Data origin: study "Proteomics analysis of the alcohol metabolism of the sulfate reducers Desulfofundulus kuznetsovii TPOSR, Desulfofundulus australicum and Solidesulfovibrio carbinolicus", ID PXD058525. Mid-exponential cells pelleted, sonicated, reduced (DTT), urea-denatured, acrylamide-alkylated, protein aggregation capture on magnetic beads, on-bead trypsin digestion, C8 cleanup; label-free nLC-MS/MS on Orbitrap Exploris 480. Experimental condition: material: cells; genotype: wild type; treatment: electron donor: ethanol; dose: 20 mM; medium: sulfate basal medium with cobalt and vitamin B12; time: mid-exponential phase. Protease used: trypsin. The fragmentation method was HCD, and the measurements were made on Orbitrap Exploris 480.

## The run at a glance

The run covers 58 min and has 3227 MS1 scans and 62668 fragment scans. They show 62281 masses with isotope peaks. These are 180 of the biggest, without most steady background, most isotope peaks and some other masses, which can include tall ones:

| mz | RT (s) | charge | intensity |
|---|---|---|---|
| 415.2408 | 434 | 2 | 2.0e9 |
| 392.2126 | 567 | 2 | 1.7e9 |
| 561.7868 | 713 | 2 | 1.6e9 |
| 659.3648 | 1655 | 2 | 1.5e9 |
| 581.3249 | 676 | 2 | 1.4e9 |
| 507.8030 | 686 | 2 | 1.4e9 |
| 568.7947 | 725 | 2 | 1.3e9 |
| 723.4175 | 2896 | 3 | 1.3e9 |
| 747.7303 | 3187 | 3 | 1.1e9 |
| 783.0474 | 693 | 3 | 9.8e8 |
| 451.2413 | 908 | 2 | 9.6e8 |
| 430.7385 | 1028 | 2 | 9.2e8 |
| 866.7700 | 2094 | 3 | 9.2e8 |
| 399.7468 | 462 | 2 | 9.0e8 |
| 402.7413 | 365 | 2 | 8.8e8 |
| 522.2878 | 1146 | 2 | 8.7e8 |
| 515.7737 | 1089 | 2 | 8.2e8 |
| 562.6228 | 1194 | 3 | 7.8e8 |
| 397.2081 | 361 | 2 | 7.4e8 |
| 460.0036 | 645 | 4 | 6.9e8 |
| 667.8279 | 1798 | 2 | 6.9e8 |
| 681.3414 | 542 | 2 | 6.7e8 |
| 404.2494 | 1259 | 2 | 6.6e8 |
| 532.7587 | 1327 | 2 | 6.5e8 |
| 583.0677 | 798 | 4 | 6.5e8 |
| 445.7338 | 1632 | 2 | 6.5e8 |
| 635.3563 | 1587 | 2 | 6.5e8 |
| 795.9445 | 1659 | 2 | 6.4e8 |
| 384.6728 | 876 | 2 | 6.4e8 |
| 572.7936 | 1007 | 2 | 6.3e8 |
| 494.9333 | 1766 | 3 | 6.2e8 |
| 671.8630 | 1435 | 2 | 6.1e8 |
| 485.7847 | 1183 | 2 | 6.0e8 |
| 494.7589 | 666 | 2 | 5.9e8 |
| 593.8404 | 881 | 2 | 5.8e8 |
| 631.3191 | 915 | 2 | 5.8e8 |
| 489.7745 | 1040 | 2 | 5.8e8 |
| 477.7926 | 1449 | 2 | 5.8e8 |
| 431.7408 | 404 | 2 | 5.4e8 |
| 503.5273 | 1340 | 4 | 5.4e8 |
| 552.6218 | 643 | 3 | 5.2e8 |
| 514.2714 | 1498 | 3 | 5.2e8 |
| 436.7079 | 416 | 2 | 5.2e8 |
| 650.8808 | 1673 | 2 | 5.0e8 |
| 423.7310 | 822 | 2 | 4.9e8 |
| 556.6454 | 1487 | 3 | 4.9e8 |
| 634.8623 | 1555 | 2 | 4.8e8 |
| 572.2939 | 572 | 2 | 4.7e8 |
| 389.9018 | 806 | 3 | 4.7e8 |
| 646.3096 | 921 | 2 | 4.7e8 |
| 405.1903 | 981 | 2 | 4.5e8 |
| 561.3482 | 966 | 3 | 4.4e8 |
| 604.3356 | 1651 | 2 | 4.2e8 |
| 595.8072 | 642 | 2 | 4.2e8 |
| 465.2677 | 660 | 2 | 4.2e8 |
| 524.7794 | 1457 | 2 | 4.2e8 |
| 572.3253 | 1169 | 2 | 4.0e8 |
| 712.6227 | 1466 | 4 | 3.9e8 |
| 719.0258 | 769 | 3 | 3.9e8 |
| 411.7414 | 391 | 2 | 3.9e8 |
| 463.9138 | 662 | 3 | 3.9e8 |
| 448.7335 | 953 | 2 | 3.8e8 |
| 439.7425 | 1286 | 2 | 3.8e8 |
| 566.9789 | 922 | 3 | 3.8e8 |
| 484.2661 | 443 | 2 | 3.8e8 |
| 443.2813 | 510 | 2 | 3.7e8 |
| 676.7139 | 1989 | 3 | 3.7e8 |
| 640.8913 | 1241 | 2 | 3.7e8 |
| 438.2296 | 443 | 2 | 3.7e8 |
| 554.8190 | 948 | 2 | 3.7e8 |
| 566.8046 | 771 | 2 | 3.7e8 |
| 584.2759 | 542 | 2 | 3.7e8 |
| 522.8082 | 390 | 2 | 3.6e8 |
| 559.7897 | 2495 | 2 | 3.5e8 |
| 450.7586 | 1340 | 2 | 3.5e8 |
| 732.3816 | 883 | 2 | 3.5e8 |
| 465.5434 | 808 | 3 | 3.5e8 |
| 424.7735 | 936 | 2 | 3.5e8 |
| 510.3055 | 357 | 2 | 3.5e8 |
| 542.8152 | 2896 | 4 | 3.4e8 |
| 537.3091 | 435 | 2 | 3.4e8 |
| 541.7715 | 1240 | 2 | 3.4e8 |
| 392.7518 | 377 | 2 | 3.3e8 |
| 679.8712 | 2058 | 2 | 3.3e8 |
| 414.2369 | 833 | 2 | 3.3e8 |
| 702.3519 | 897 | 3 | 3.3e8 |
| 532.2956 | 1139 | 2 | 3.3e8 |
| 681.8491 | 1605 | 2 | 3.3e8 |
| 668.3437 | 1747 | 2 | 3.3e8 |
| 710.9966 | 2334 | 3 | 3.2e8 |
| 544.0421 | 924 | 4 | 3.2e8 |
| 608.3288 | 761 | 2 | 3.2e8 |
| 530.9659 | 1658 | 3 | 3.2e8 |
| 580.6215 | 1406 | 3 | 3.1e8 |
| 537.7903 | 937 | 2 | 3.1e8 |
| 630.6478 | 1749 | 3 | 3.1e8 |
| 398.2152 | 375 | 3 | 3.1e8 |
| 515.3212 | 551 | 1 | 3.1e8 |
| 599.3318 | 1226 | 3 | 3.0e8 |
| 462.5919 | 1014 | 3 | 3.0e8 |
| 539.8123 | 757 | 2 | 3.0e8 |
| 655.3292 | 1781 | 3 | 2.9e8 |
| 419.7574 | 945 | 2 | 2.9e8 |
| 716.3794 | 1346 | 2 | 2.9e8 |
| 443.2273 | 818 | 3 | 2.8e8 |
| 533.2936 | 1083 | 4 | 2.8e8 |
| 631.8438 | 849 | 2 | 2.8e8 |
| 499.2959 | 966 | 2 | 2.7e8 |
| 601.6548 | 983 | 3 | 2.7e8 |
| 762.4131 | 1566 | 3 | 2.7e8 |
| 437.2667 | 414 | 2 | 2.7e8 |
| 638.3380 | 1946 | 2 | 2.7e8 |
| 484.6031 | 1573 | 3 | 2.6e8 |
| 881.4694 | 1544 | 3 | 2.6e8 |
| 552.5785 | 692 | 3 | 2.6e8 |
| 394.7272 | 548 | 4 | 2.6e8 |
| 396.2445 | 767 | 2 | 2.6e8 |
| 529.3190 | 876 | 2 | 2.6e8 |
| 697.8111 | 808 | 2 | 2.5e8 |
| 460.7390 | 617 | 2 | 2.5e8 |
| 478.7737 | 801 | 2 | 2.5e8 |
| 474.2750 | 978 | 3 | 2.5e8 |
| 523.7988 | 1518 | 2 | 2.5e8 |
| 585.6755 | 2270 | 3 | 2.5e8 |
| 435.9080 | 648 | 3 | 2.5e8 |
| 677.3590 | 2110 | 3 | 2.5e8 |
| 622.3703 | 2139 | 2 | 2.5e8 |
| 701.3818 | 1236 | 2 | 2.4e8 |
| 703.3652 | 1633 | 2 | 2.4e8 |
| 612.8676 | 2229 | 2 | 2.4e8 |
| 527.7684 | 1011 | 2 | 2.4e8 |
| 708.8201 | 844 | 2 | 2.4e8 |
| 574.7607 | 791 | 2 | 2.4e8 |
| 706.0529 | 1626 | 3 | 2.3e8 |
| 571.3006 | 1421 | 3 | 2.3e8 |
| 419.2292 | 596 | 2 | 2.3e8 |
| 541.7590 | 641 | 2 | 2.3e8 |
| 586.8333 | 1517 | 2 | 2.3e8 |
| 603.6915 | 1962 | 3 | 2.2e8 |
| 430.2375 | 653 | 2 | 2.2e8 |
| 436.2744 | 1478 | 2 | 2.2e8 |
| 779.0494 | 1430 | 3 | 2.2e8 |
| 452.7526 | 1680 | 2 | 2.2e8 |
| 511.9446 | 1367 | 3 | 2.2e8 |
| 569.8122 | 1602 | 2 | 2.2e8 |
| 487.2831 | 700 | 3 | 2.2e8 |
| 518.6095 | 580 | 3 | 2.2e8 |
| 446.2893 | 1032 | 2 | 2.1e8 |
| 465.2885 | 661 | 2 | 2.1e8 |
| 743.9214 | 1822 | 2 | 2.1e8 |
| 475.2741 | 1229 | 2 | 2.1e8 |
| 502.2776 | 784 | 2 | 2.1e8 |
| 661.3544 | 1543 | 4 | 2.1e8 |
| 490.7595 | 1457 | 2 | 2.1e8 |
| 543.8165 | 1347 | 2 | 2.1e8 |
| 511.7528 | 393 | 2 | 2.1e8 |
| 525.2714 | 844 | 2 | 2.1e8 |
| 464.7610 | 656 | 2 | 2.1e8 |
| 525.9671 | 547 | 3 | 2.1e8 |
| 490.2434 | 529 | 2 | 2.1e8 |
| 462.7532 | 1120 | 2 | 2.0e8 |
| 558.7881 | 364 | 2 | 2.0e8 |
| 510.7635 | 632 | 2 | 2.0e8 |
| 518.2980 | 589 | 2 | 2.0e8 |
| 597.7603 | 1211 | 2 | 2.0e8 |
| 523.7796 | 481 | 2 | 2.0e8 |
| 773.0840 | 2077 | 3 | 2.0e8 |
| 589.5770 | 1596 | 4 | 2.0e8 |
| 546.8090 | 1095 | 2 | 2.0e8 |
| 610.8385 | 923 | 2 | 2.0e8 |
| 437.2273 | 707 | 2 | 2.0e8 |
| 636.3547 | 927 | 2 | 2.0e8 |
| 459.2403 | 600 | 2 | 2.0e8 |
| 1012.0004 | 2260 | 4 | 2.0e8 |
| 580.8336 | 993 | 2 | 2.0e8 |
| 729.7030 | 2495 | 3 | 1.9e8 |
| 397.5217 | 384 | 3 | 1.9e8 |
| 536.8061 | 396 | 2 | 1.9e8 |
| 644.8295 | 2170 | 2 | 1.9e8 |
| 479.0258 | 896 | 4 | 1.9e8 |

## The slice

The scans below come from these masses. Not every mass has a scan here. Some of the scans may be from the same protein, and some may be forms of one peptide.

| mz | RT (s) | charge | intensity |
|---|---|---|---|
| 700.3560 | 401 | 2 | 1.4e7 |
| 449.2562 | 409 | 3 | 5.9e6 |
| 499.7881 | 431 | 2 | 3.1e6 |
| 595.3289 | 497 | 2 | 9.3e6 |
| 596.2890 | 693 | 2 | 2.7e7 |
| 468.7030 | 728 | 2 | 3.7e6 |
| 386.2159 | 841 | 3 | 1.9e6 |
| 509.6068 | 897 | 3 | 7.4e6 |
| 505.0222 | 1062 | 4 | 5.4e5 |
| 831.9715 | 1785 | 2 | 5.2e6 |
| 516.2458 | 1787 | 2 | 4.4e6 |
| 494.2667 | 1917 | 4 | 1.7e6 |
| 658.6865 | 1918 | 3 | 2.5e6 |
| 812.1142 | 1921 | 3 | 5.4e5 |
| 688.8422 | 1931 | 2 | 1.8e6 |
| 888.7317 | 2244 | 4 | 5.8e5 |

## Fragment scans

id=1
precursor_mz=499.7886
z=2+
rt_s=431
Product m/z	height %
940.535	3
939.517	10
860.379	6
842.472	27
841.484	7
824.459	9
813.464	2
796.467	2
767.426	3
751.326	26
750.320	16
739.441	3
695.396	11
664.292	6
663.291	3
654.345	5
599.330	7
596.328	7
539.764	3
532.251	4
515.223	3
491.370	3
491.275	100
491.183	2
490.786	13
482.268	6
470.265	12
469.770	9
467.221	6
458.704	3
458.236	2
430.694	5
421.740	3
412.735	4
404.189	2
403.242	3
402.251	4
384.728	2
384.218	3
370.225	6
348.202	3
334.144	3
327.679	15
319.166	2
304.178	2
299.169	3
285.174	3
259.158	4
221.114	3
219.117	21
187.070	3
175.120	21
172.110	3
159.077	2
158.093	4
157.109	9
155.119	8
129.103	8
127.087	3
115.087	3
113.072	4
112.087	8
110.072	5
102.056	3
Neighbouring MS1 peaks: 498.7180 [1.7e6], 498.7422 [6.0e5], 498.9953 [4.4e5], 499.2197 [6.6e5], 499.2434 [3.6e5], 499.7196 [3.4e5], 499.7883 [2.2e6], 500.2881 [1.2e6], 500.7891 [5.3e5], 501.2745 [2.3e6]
Rank 1: RFVGHGIGR
Match probability: 99%
From: Methionine aminopeptidase (map, A0A4V0YR36, Solidesulfovibrio carbinolicus)
Labelled peaks:
110.072  Imm-H
112.087  Imm-R-NH3
157.109  y(1)-H2O
158.093  y(1)-NH3
175.120  y(1)
299.169  b(5)^2+
304.178  b(2)
319.166  b(6)-NH3^2+
327.679  b(6)^2+
348.202  y(7)^2+
384.218  b(7)^2+
402.251  y(4)
403.242  b(3)
412.735  b(8)^2+
421.740  y(8)^2+
490.786  precursor-H2O^2+
491.275  precursor-NH3^2+
596.328  y(6)
654.345  b(6)
695.396  y(7)
739.441  a(7)
767.426  b(7)
824.459  b(8)
842.472  y(8)
Likely co-fragmented peptide: M[Oxidation]VSMQNDR/2 at m/z 498.72, with b(3) 334.144, y(3) 404.189, y(4) 532.251, y(5) 663.291, y(6) 750.320

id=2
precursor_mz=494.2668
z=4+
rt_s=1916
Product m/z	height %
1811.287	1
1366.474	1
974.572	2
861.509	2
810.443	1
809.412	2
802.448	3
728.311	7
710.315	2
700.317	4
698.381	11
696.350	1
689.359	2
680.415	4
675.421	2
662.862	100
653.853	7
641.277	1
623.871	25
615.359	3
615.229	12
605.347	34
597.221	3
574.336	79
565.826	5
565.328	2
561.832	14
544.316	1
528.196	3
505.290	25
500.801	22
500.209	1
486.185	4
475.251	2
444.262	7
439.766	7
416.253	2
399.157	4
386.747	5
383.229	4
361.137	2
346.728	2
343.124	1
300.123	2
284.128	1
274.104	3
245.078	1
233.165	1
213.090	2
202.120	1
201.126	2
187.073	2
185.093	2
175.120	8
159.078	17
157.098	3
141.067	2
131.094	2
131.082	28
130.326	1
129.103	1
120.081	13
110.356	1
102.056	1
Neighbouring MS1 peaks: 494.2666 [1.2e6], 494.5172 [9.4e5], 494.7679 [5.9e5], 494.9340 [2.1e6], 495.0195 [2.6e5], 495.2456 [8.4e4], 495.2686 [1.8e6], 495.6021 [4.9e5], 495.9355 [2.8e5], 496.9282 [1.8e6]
Rank 1: SPDADELVFLDRLAKER
Match probability: 99%
From: Aminotransferase (C3Y92_04630, A0A4P6HJ19, Solidesulfovibrio carbinolicus)
Labelled peaks:
102.056  Imm-E
120.081  Imm-F
157.098  a(2)
159.078  internal DA-CO
175.120  y(1)
185.093  b(2)
187.073  internal DA
213.090  internal PD
245.078  internal DE
284.128  internal PDA
300.123  b(3)
383.229  y(9)^3+
386.747  y(6)^2+
399.157  internal PDAD
416.253  y(10)^3+
444.262  y(7)^2+
486.185  b(5)
500.801  y(8)^2+
528.196  internal PDADE
565.328  y(9)-H2O^2+
565.826  y(9)-NH3^2+
574.336  y(9)^2+
597.221  b(6)-H2O
615.229  b(6)
615.359  y(10)-NH3^2+
623.871  y(10)^2+
680.415  y(11)^2+
700.317  a(7)
710.315  b(7)-H2O
728.311  b(7)
802.448  y(13)^2+

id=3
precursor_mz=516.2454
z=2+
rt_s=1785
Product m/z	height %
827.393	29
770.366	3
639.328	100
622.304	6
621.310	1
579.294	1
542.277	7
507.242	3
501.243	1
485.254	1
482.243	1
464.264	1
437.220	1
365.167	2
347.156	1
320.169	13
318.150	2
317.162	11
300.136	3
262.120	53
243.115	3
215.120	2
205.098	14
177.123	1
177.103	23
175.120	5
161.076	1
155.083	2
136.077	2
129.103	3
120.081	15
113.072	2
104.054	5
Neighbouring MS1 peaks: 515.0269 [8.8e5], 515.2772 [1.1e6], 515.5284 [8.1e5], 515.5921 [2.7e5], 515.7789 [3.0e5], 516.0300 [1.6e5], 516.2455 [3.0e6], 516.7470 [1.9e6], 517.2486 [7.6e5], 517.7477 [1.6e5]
Rank 1: GFGMPGYFR
Match probability: 99%
From: Aminotransferase (C3Y92_04630, A0A4P6HJ19, Solidesulfovibrio carbinolicus)
Labelled peaks:
104.054  Imm-M
120.081  Imm-F
136.077  Imm-Y
155.083  internal PG
175.120  y(1)
177.103  a(2)
205.098  b(2)
262.120  b(3)
320.169  y(5)^2+
485.254  y(3)
507.242  precursor-H2O^2+
542.277  y(4)
622.304  y(5)-NH3
639.328  y(5)
770.366  y(6)
827.393  y(7)

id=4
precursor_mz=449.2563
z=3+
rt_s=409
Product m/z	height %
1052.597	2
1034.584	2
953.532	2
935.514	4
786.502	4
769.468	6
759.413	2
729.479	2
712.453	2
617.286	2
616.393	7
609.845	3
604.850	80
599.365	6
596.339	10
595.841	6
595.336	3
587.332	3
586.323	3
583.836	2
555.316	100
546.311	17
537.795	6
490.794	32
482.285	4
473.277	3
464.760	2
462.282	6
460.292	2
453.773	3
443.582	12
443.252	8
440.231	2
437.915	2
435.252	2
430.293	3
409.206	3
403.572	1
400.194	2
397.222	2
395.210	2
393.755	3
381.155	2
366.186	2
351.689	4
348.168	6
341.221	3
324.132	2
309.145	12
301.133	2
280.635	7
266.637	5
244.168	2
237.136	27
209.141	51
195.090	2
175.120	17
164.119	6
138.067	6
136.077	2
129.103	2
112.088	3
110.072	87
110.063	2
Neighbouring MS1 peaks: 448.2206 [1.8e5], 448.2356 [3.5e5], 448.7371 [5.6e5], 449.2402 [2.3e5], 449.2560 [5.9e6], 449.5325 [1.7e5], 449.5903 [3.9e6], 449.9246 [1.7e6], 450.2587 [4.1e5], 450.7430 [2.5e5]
Rank 1: HVEGHGLSVVRR
Match probability: 99%
From: Methionine aminopeptidase (map, A0A4V0YR36, Solidesulfovibrio carbinolicus)
Labelled peaks:
110.072  Imm-H
112.088  Imm-R-NH3
175.120  y(1)
195.090  internal GH
209.141  a(2)
237.136  b(2)
280.635  b(5)^2+
309.145  b(6)^2+
324.132  internal EGH
348.168  b(3)-H2O
381.155  internal EGHG
393.755  y(7)^2+
400.194  b(8)-H2O^2+
403.572  y(11)^3+
409.206  b(8)^2+
430.293  y(3)
443.252  precursor-H2O^3+
443.582  precursor-NH3^3+
453.773  y(8)-NH3^2+
462.282  y(8)^2+
482.285  y(9)-NH3^2+
490.794  y(9)^2+
546.311  y(10)-H2O^2+
555.316  y(10)^2+
586.323  b(11)^2+
595.841  y(11)-H2O^2+
596.339  y(11)-NH3^2+
599.365  y(5)-NH3
604.850  y(11)^2+
616.393  y(5)
617.286  b(6)
712.453  y(6)-NH3
729.479  y(6)
769.468  y(7)-NH3
786.502  y(7)

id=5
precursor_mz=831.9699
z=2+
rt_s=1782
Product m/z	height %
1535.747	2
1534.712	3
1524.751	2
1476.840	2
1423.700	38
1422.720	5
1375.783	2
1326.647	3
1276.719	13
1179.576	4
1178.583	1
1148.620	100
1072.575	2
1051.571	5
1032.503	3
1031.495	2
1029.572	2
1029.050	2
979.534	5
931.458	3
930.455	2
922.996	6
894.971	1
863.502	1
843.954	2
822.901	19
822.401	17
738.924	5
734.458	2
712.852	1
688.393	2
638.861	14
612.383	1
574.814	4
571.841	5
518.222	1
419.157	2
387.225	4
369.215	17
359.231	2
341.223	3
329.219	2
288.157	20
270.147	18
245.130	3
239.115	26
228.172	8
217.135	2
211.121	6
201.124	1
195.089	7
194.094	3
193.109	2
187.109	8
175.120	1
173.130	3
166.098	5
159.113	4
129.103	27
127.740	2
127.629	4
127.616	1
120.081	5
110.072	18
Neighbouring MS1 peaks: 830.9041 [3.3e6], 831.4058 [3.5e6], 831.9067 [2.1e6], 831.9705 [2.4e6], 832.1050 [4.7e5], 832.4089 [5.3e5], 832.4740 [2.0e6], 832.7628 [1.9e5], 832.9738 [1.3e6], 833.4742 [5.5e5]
Rank 1: SVTVKPGMELFIVSR
Match probability: 99%
From: Biotin attachment protein (C3Y92_14700, A0A4P6HNQ0, Solidesulfovibrio carbinolicus)
Labelled peaks:
120.081  Imm-F
159.113  a(2)
173.130  internal VT-CO
175.120  y(1)
187.109  b(2)
201.124  internal VT
228.172  internal VK
245.130  y(2)-NH3
270.147  b(3)-H2O
288.157  b(3)
329.219  internal TVK
359.231  a(4)
369.215  b(4)-H2O
387.225  b(4)
574.814  y(10)^2+
612.383  b(6)
638.861  y(11)^2+
688.393  y(12)^2+
734.458  y(6)
738.924  y(13)^2+
863.502  y(7)
1051.571  y(9)
1148.620  y(10)
1276.719  y(11)
1375.783  y(12)
1476.840  y(13)

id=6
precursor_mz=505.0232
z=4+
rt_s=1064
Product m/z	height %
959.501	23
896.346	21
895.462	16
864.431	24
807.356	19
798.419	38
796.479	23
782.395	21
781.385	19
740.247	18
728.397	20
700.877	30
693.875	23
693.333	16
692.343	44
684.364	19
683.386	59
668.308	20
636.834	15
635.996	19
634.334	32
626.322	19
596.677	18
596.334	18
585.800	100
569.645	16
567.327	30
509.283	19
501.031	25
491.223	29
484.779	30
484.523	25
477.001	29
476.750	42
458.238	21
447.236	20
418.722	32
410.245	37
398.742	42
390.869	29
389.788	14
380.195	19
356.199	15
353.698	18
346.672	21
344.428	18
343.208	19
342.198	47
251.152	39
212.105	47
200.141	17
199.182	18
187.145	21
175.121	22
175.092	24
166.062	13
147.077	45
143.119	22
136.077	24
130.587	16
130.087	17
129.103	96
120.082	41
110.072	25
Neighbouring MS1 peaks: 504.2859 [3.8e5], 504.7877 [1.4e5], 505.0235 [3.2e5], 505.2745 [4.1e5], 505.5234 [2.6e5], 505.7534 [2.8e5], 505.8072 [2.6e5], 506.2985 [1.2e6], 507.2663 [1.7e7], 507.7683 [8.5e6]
Rank 1: LHEKPEIPNFEPKDAPR
Match probability: 99%
From: Methionine aminopeptidase (map, A0A4V0YR36, Solidesulfovibrio carbinolicus)
Labelled peaks:
110.072  Imm-H
120.082  Imm-F
175.121  y(1)
251.152  b(2)
342.198  y(6)^2+
343.208  y(3)
380.195  b(3)
390.869  y(10)^3+
458.238  y(4)
476.750  y(16)^4+
477.001  y(16)^4+ isotope
585.800  y(10)^2+
683.386  y(6)
959.501  y(8)

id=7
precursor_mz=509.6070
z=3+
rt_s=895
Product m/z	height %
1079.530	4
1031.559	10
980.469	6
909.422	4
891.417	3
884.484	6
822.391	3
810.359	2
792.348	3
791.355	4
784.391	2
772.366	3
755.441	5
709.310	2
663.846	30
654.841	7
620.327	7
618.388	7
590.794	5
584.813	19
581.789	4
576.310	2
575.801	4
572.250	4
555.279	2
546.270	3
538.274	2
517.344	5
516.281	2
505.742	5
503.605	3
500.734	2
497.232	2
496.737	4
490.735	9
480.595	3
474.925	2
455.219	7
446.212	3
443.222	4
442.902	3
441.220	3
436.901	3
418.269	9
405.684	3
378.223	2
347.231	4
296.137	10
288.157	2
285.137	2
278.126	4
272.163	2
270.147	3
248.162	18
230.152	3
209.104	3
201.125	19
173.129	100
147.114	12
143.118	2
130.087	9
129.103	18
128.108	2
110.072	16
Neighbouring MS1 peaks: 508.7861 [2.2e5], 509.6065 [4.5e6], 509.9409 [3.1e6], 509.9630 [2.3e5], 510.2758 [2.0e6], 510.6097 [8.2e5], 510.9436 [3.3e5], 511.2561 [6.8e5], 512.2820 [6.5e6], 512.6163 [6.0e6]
Rank 1: SLSAHFEHTVAVTK
Match probability: 99%
From: Methionine aminopeptidase (map, A0A4V0YR36, Solidesulfovibrio carbinolicus)
Labelled peaks:
110.072  Imm-H
129.103  y(1)-H2O
130.087  y(1)-NH3
147.114  y(1)
173.129  a(2)
201.125  b(2)
209.104  internal AH
230.152  y(2)-H2O
248.162  y(2)
270.147  b(3)-H2O
272.163  internal LSA
278.126  internal SAH-H2O
285.137  internal HF
288.157  b(3)
296.137  internal SAH
347.231  y(3)
378.223  y(7)^2+
418.269  y(4)
442.902  y(12)^3+
446.212  b(8)-H2O^2+
455.219  b(8)^2+
480.595  y(13)^3+
496.737  b(9)-H2O^2+
503.605  precursor-H2O^3+
505.742  b(9)^2+
516.281  y(9)^2+
517.344  y(5)
546.270  b(10)-H2O^2+
555.279  b(10)^2+
575.801  y(10)-H2O^2+
581.789  b(11)-H2O^2+
584.813  y(10)^2+
590.794  b(11)^2+
618.388  y(6)
620.327  y(11)^2+
654.841  y(12)-H2O^2+
663.846  y(12)^2+
755.441  y(7)
772.366  b(7)
884.484  y(8)
891.417  b(8)-H2O
909.422  b(8)
1031.559  y(9)

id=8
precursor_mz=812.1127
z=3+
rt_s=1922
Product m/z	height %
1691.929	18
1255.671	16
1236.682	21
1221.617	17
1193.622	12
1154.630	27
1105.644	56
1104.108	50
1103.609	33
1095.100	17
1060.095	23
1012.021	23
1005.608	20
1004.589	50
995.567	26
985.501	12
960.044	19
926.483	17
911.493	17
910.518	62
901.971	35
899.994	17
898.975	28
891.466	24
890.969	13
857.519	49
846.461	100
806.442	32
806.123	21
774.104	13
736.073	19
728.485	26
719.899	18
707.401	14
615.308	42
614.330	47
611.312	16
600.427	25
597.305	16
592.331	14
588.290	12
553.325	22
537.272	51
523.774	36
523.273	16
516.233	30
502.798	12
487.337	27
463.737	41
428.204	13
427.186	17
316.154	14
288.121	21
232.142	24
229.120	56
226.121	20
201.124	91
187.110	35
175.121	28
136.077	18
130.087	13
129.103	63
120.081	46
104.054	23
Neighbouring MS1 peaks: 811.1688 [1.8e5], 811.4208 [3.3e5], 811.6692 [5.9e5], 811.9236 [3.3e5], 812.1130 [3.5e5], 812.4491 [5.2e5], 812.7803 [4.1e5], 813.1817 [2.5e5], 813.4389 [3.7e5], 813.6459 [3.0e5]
Rank 1: DLSEAVKPGVTTMTFEQLALKR
Match probability: 99%
From: Methionine aminopeptidase (map, A0A4V0YR36, Solidesulfovibrio carbinolicus)
Labelled peaks:
104.054  Imm-M
120.081  Imm-F
175.121  y(1)
201.124  a(2)
229.120  b(2)
288.121  internal SEA
316.154  b(3)
427.186  b(4)-H2O
487.337  y(4)
502.798  y(8)^2+
516.233  b(5)
553.325  y(9)^2+
600.427  y(5)
615.308  b(6)
719.899  y(12)^2+
728.485  y(6)
736.073  y(20)^3+
806.123  precursor-H2O^3+
806.442  precursor-NH3^3+
846.461  y(15)^2+
857.519  y(7)
910.518  y(16)^2+
960.044  y(17)^2+
995.567  y(18)^2+
1004.589  y(8)
1060.095  y(19)^2+
1095.100  y(20)-NH3^2+
1103.609  y(20)^2+
1104.108  y(20)^2+ isotope
1105.644  y(9)
1236.682  y(10)
1691.929  y(15)
Likely co-fragmented peptide: RANHLYGNFFPEPQAMLTPDSKLPGLDGR/4 at m/z 811.16, with y(2) 232.142, b(5) 592.331, y(6) 614.330, y(11) 1154.630, y(12) 1255.671

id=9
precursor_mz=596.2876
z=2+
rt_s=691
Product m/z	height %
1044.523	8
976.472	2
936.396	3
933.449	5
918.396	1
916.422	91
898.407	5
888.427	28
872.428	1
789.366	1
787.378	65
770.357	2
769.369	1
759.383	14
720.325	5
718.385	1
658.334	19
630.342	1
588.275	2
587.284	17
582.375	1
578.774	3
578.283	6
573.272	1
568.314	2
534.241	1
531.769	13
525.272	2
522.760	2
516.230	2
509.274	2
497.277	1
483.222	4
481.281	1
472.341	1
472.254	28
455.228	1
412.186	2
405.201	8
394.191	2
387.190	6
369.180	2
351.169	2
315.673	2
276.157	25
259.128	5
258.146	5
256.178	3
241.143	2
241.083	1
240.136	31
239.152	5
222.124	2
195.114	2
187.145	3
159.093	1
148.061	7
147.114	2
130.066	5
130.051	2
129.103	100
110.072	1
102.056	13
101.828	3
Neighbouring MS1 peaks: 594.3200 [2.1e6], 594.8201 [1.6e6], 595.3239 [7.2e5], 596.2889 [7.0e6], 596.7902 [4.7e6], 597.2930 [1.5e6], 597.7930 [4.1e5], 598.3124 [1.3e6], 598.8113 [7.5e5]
Rank 1: VRTDWEEKE
Match probability: 99%
From: Biotin attachment protein (C3Y92_14700, A0A4P6HNQ0, Solidesulfovibrio carbinolicus)
Labelled peaks:
102.056  Imm-E
130.051  y(1)-H2O
148.061  y(1)
159.093  Imm-W
239.152  b(2)-NH3
256.178  b(2)
258.146  y(2)-H2O
259.128  y(2)-NH3
276.157  y(2)
387.190  y(3)-H2O
394.191  b(6)^2+
405.201  y(3)
455.228  b(4)-NH3
472.254  b(4)
516.230  y(4)-H2O
522.760  b(8)^2+
534.241  y(4)
573.272  internal WEEK
587.284  precursor-H2O^2+
630.342  a(5)
658.334  b(5)
720.325  y(5)
759.383  a(6)
769.369  b(6)-H2O
770.357  b(6)-NH3
787.378  b(6)
888.427  a(7)
898.407  b(7)-H2O
916.422  b(7)
918.396  y(7)-H2O
936.396  y(7)
1044.523  b(8)

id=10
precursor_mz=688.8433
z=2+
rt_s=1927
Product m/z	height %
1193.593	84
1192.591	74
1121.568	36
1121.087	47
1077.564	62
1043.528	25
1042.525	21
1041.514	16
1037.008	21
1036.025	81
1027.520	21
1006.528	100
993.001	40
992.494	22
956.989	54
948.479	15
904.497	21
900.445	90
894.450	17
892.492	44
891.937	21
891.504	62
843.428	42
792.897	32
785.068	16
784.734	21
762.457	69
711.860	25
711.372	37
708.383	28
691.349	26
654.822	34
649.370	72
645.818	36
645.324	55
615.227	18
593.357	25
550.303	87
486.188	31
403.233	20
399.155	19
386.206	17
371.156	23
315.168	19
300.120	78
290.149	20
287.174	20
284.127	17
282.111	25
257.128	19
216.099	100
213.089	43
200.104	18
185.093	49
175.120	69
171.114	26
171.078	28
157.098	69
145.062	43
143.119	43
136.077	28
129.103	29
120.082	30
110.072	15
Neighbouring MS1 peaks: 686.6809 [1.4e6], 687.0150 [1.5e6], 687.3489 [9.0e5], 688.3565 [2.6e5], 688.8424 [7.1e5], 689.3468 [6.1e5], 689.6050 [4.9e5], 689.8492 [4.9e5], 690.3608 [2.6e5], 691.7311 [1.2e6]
Against scan 2, the neutral mass is about 597.37 Da lighter. Recurring here: scan 2's b(2), b(3), b(5), b(6) and y(1).
Rank 1: SPDADELVFLDR
Match probability: 99%
From: Aminotransferase (C3Y92_04630, A0A4P6HJ19, Solidesulfovibrio carbinolicus)
Labelled peaks:
120.082  Imm-F
157.098  a(2)
175.120  y(1)
185.093  b(2)
213.089  internal PD
282.111  b(3)-H2O
284.127  internal PDA
290.149  y(2)
300.120  b(3)
371.156  b(4)
386.206  y(3)-NH3
399.155  internal PDAD
403.233  y(3)
486.188  b(5)
550.303  y(4)
615.227  b(6)
645.324  y(11)^2+
649.370  y(5)
762.457  y(6)
891.504  y(7)
1006.528  y(8)
1077.564  y(9)
1192.591  y(10)
1193.593  y(10) isotope

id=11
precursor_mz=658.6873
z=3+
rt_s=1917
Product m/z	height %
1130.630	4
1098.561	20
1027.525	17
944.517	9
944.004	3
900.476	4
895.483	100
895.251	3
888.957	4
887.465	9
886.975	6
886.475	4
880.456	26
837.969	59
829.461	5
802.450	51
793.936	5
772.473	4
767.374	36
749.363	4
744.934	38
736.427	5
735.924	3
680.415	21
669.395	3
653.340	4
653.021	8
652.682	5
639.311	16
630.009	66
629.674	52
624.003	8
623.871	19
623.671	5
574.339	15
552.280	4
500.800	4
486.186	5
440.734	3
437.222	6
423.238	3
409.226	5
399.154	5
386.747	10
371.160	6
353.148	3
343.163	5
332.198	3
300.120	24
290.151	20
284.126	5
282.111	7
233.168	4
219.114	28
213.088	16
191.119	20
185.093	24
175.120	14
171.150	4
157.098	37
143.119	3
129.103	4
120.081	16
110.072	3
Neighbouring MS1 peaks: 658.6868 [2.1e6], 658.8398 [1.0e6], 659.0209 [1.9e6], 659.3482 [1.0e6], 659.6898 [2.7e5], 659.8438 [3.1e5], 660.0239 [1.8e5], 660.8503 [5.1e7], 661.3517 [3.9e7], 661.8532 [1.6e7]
Same neutral mass as scan 2, in a different charge state and at about the same time. Recurring here: scan 2's b(5), y(1), y(6)^2+, y(8)^2+, y(9)^2+, y(10)^2+, y(11)^2+ and y(13)^2+.
Rank 1: SPDADELVFLDRLAKER
Match probability: 99%
From: Aminotransferase (C3Y92_04630, A0A4P6HJ19, Solidesulfovibrio carbinolicus)
Labelled peaks:
120.081  Imm-F
157.098  a(2)
175.120  y(1)
185.093  b(2)
213.088  internal PD
282.111  b(3)-H2O
284.126  internal PDA
300.120  b(3)
343.163  a(4)
353.148  b(4)-H2O
371.160  b(4)
386.747  y(6)^2+
399.154  internal PDAD
486.186  b(5)
500.800  y(8)^2+
574.339  y(9)^2+
623.871  y(10)^2+
629.674  y(16)^3+
630.009  y(16)^3+ isotope
652.682  precursor-H2O^3+
653.021  precursor-H2O^3+ isotope
680.415  y(11)^2+
735.924  y(12)-H2O^2+
736.427  y(12)-NH3^2+
744.934  y(12)^2+
793.936  y(13)-NH3^2+
802.450  y(13)^2+
829.461  y(14)-NH3^2+
837.969  y(14)^2+
886.475  y(15)-H2O^2+
886.975  y(15)-NH3^2+
895.483  y(15)^2+
900.476  b(16)^2+
944.004  y(16)^2+
1130.630  y(9)-NH3
Likely co-fragmented peptide: AFAFIQSETFR/2 at m/z 658.84, with b(2) 219.114, b(3) 290.151, y(3) 423.238, b(4) 437.222, y(4) 552.280, y(5) 639.311, y(6) 767.374, y(7) 880.456, y(8) 1027.525, y(9) 1098.561

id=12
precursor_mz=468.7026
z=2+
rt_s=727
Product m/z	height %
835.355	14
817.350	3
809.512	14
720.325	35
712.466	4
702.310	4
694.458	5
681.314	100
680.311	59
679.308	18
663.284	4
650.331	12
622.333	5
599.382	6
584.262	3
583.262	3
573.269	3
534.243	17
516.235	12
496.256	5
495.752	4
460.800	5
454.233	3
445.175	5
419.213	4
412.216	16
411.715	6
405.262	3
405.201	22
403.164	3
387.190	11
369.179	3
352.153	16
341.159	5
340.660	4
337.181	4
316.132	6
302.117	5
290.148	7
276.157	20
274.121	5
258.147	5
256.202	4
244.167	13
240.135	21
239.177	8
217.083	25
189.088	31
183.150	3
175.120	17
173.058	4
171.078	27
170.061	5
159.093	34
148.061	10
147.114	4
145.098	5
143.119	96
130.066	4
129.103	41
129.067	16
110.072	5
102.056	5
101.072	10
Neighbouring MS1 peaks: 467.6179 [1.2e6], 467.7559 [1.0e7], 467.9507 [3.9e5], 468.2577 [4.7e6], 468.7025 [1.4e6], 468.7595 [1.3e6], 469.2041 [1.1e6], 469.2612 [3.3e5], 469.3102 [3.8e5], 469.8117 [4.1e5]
Relative to scan 9, this peptide measures about 255.17 Da lighter. Shared peaks include scan 9's y(1), y(2), y(3), y(4) and y(5). Moved by the same mass: that scan's b(4) to 217.083 (b(2) here), b(5) to 403.164 (b(3) here).
Rank 1: TDWEEKE
Match probability: 99%
From: Biotin attachment protein (C3Y92_14700, A0A4P6HNQ0, Solidesulfovibrio carbinolicus)
Labelled peaks:
102.056  Imm-E
148.061  y(1)
159.093  Imm-W
189.088  a(2)
217.083  b(2)
258.147  y(2)-H2O
276.157  y(2)
352.153  y(5)-NH3^2+
387.190  y(3)-H2O
403.164  b(3)
405.201  y(3)
445.175  internal WEE
516.235  y(4)-H2O
534.243  y(4)
573.269  internal WEEK
702.310  y(5)-H2O
720.325  y(5)
835.355  y(6)
Likely co-fragmented peptide: KPILIEPK/2 at m/z 469.31, with y(1) 147.114, y(2) 244.167, y(5) 599.382, b(6) 694.458, y(6) 712.466, y(7) 809.512

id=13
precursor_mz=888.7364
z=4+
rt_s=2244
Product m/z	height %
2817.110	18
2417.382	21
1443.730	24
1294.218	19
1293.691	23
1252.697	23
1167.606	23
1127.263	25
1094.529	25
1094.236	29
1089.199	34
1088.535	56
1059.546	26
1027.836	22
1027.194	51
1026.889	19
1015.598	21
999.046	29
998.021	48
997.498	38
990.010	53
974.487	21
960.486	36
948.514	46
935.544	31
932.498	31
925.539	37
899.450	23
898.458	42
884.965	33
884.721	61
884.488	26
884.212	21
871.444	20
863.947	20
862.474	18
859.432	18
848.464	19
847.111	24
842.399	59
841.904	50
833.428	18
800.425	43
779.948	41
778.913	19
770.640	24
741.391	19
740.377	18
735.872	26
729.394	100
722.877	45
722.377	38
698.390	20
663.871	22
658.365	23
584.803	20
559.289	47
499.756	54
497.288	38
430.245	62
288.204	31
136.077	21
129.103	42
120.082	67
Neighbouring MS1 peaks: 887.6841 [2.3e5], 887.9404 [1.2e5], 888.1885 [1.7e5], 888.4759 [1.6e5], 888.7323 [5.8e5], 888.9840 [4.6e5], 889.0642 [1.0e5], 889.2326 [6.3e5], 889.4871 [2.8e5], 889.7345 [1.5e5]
Rank 1: ALLEDIKAAPYEEIVVASPHTGVVTFAGIEPGTR via the M+1 peak
Match probability: 60%
From: Biotin attachment protein (C3Y92_14700, A0A4P6HNQ0, Solidesulfovibrio carbinolicus), if the peptide is right
Labelled peaks:
120.082  Imm-F
136.077  Imm-Y
430.245  y(4)
559.289  y(5)
722.377  b(13)^2+
722.877  b(13)^2+ isotope
729.394  y(7)
778.913  b(14)^2+
800.425  y(8)
884.212  precursor-NH3^4+
925.539  b(9)
948.514  y(19)^2+
998.021  y(20)^2+
1293.691  b(25)-H2O^2+
1294.218  b(25)-NH3^2+
1443.730  b(13)

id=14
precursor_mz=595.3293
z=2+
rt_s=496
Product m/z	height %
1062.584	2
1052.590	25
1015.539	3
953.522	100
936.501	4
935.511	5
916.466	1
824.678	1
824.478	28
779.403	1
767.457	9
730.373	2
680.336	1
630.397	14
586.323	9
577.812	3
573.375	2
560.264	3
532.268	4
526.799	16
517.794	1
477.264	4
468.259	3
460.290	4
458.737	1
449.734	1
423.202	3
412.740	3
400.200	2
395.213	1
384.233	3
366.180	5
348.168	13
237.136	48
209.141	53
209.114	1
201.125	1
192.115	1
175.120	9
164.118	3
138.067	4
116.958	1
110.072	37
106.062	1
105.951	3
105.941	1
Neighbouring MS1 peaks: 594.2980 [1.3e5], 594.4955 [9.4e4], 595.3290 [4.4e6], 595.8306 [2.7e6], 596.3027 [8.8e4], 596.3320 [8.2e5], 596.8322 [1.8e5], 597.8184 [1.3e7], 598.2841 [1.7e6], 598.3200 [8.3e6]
Relative to scan 4, this peptide measures about 156.10 Da lighter. The peaks in common include that scan's b(2) and y(1). Moved by the same mass, divided by the ion's charge: scan 4's y(5) to 460.290 (y(4) here), y(6) to 573.375 (y(5) here), y(7) to 630.397 (y(6) here), y(8)^2+ to 384.233 (y(7)^2+ here), y(9)^2+ to 412.740 (y(8)^2+ here).
Rank 1: HVEGHGLSVVR
Match probability: 99%
From: Methionine aminopeptidase (map, A0A4V0YR36, Solidesulfovibrio carbinolicus)
Labelled peaks:
110.072  Imm-H
175.120  y(1)
201.125  internal LS
209.141  a(2)
237.136  b(2)
348.168  b(3)-H2O
366.180  b(3)
384.233  y(7)^2+
400.200  b(8)-H2O^2+
412.740  y(8)^2+
423.202  b(4)
449.734  b(9)-H2O^2+
458.737  b(9)^2+
460.290  y(4)
468.259  y(9)-H2O^2+
477.264  y(9)^2+
517.794  y(10)-H2O^2+
526.799  y(10)^2+
532.268  a(5)
560.264  b(5)
573.375  y(5)
586.323  precursor-H2O^2+
630.397  y(6)
730.373  b(7)
767.457  y(7)
824.478  y(8)
916.466  b(9)
935.511  y(9)-H2O
936.501  y(9)-NH3
953.522  y(9)
1015.539  b(10)
1052.590  y(10)

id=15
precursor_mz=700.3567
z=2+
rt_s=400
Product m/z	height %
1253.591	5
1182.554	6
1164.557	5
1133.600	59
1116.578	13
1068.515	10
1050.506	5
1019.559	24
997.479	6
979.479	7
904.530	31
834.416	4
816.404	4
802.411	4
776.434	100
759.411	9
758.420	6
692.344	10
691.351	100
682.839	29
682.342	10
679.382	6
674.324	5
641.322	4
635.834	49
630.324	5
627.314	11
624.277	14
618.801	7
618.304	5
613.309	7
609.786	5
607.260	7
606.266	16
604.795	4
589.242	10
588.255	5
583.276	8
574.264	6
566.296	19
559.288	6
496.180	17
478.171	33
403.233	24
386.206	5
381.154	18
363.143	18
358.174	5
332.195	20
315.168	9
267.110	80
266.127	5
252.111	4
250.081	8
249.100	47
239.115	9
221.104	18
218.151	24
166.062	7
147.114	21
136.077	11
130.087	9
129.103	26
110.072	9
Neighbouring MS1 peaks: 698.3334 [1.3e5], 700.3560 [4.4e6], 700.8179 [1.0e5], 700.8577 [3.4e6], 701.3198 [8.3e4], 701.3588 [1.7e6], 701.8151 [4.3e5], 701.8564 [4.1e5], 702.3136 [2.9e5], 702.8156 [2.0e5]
Rank 1: EHNDKPLYANAK
Match probability: 99%
From: Biotin attachment protein (C3Y92_14700, A0A4P6HNQ0, Solidesulfovibrio carbinolicus)
Labelled peaks:
110.072  Imm-H
129.103  y(1)-H2O
130.087  y(1)-NH3
136.077  Imm-Y
147.114  y(1)
218.151  y(2)
239.115  a(2)
249.100  b(2)-H2O
252.111  internal HN
267.110  b(2)
315.168  y(3)-NH3
332.195  y(3)
358.174  internal NDK
363.143  b(3)-H2O
381.154  b(3)
386.206  y(4)-NH3
403.233  y(4)
478.171  b(4)-H2O
496.180  b(4)
559.288  internal PLYAN
566.296  y(5)
583.276  b(10)-NH3^2+
606.266  b(5)-H2O
624.277  b(5)
627.314  y(11)-NH3^2+
630.324  internal PLYANA
635.834  y(11)^2+
679.382  y(6)
691.351  precursor-H2O^2+
759.411  y(7)-NH3
776.434  y(7)
816.404  b(7)-H2O
834.416  b(7)
904.530  y(8)
997.479  b(8)
1019.559  y(9)
1050.506  b(9)-H2O
1068.515  b(9)
1116.578  y(10)-NH3
1133.600  y(10)
1164.557  b(10)-H2O
1182.554  b(10)
1253.591  b(11)

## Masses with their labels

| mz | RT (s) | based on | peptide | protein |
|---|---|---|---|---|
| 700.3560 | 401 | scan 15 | EHNDKPLYANAK | Biotin attachment protein (A0A4P6HNQ0) |
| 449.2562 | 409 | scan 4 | HVEGHGLSVVRR | map |
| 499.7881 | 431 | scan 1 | RFVGHGIGR | map |
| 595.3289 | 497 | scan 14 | HVEGHGLSVVR | map |
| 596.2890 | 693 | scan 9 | VRTDWEEKE | Biotin attachment protein (A0A4P6HNQ0) |
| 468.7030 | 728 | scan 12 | TDWEEKE | Biotin attachment protein (A0A4P6HNQ0) |
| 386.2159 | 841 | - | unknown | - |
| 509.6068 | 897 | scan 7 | SLSAHFEHTVAVTK | map |
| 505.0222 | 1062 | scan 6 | LHEKPEIPNFEPKDAPR | map |
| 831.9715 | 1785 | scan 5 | SVTVKPGMELFIVSR | Biotin attachment protein (A0A4P6HNQ0) |
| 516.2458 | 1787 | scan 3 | GFGMPGYFR | Aminotransferase (A0A4P6HJ19) |
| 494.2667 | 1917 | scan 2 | SPDADELVFLDRLAKER | Aminotransferase (A0A4P6HJ19) |
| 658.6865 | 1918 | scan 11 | SPDADELVFLDRLAKER | Aminotransferase (A0A4P6HJ19) |
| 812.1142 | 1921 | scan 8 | DLSEAVKPGVTTMTFEQLALKR | map |
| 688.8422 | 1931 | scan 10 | SPDADELVFLDR | Aminotransferase (A0A4P6HJ19) |
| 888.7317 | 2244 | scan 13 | ALLEDIKAAPYEEIVVASPHTGVVTFAGIEPGTR via the M+1 peak (uncertain) | Biotin attachment protein (A0A4P6HNQ0), if the peptide is right |

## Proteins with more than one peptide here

- Scans 1, 4, 6, 7, 8 and 14: 6 peptides of Methionine aminopeptidase (map, A0A4V0YR36, Solidesulfovibrio carbinolicus). These scans cover residues 31-52, 158-177, 179-195 and 232-245 of its 255 residues.
- Scans 2, 3, 10 and 11: 3 peptides of Aminotransferase (C3Y92_04630, A0A4P6HJ19, Solidesulfovibrio carbinolicus). These scans cover residues 338-354 and 362-370 of its 393 residues.
- Scans 5, 9, 12 and 15: 4 peptides of Biotin attachment protein (C3Y92_14700, A0A4P6HNQ0, Solidesulfovibrio carbinolicus). These scans cover residues 61-72, 142-156 and 208-216 of its 216 residues. Scan 13 may belong here too.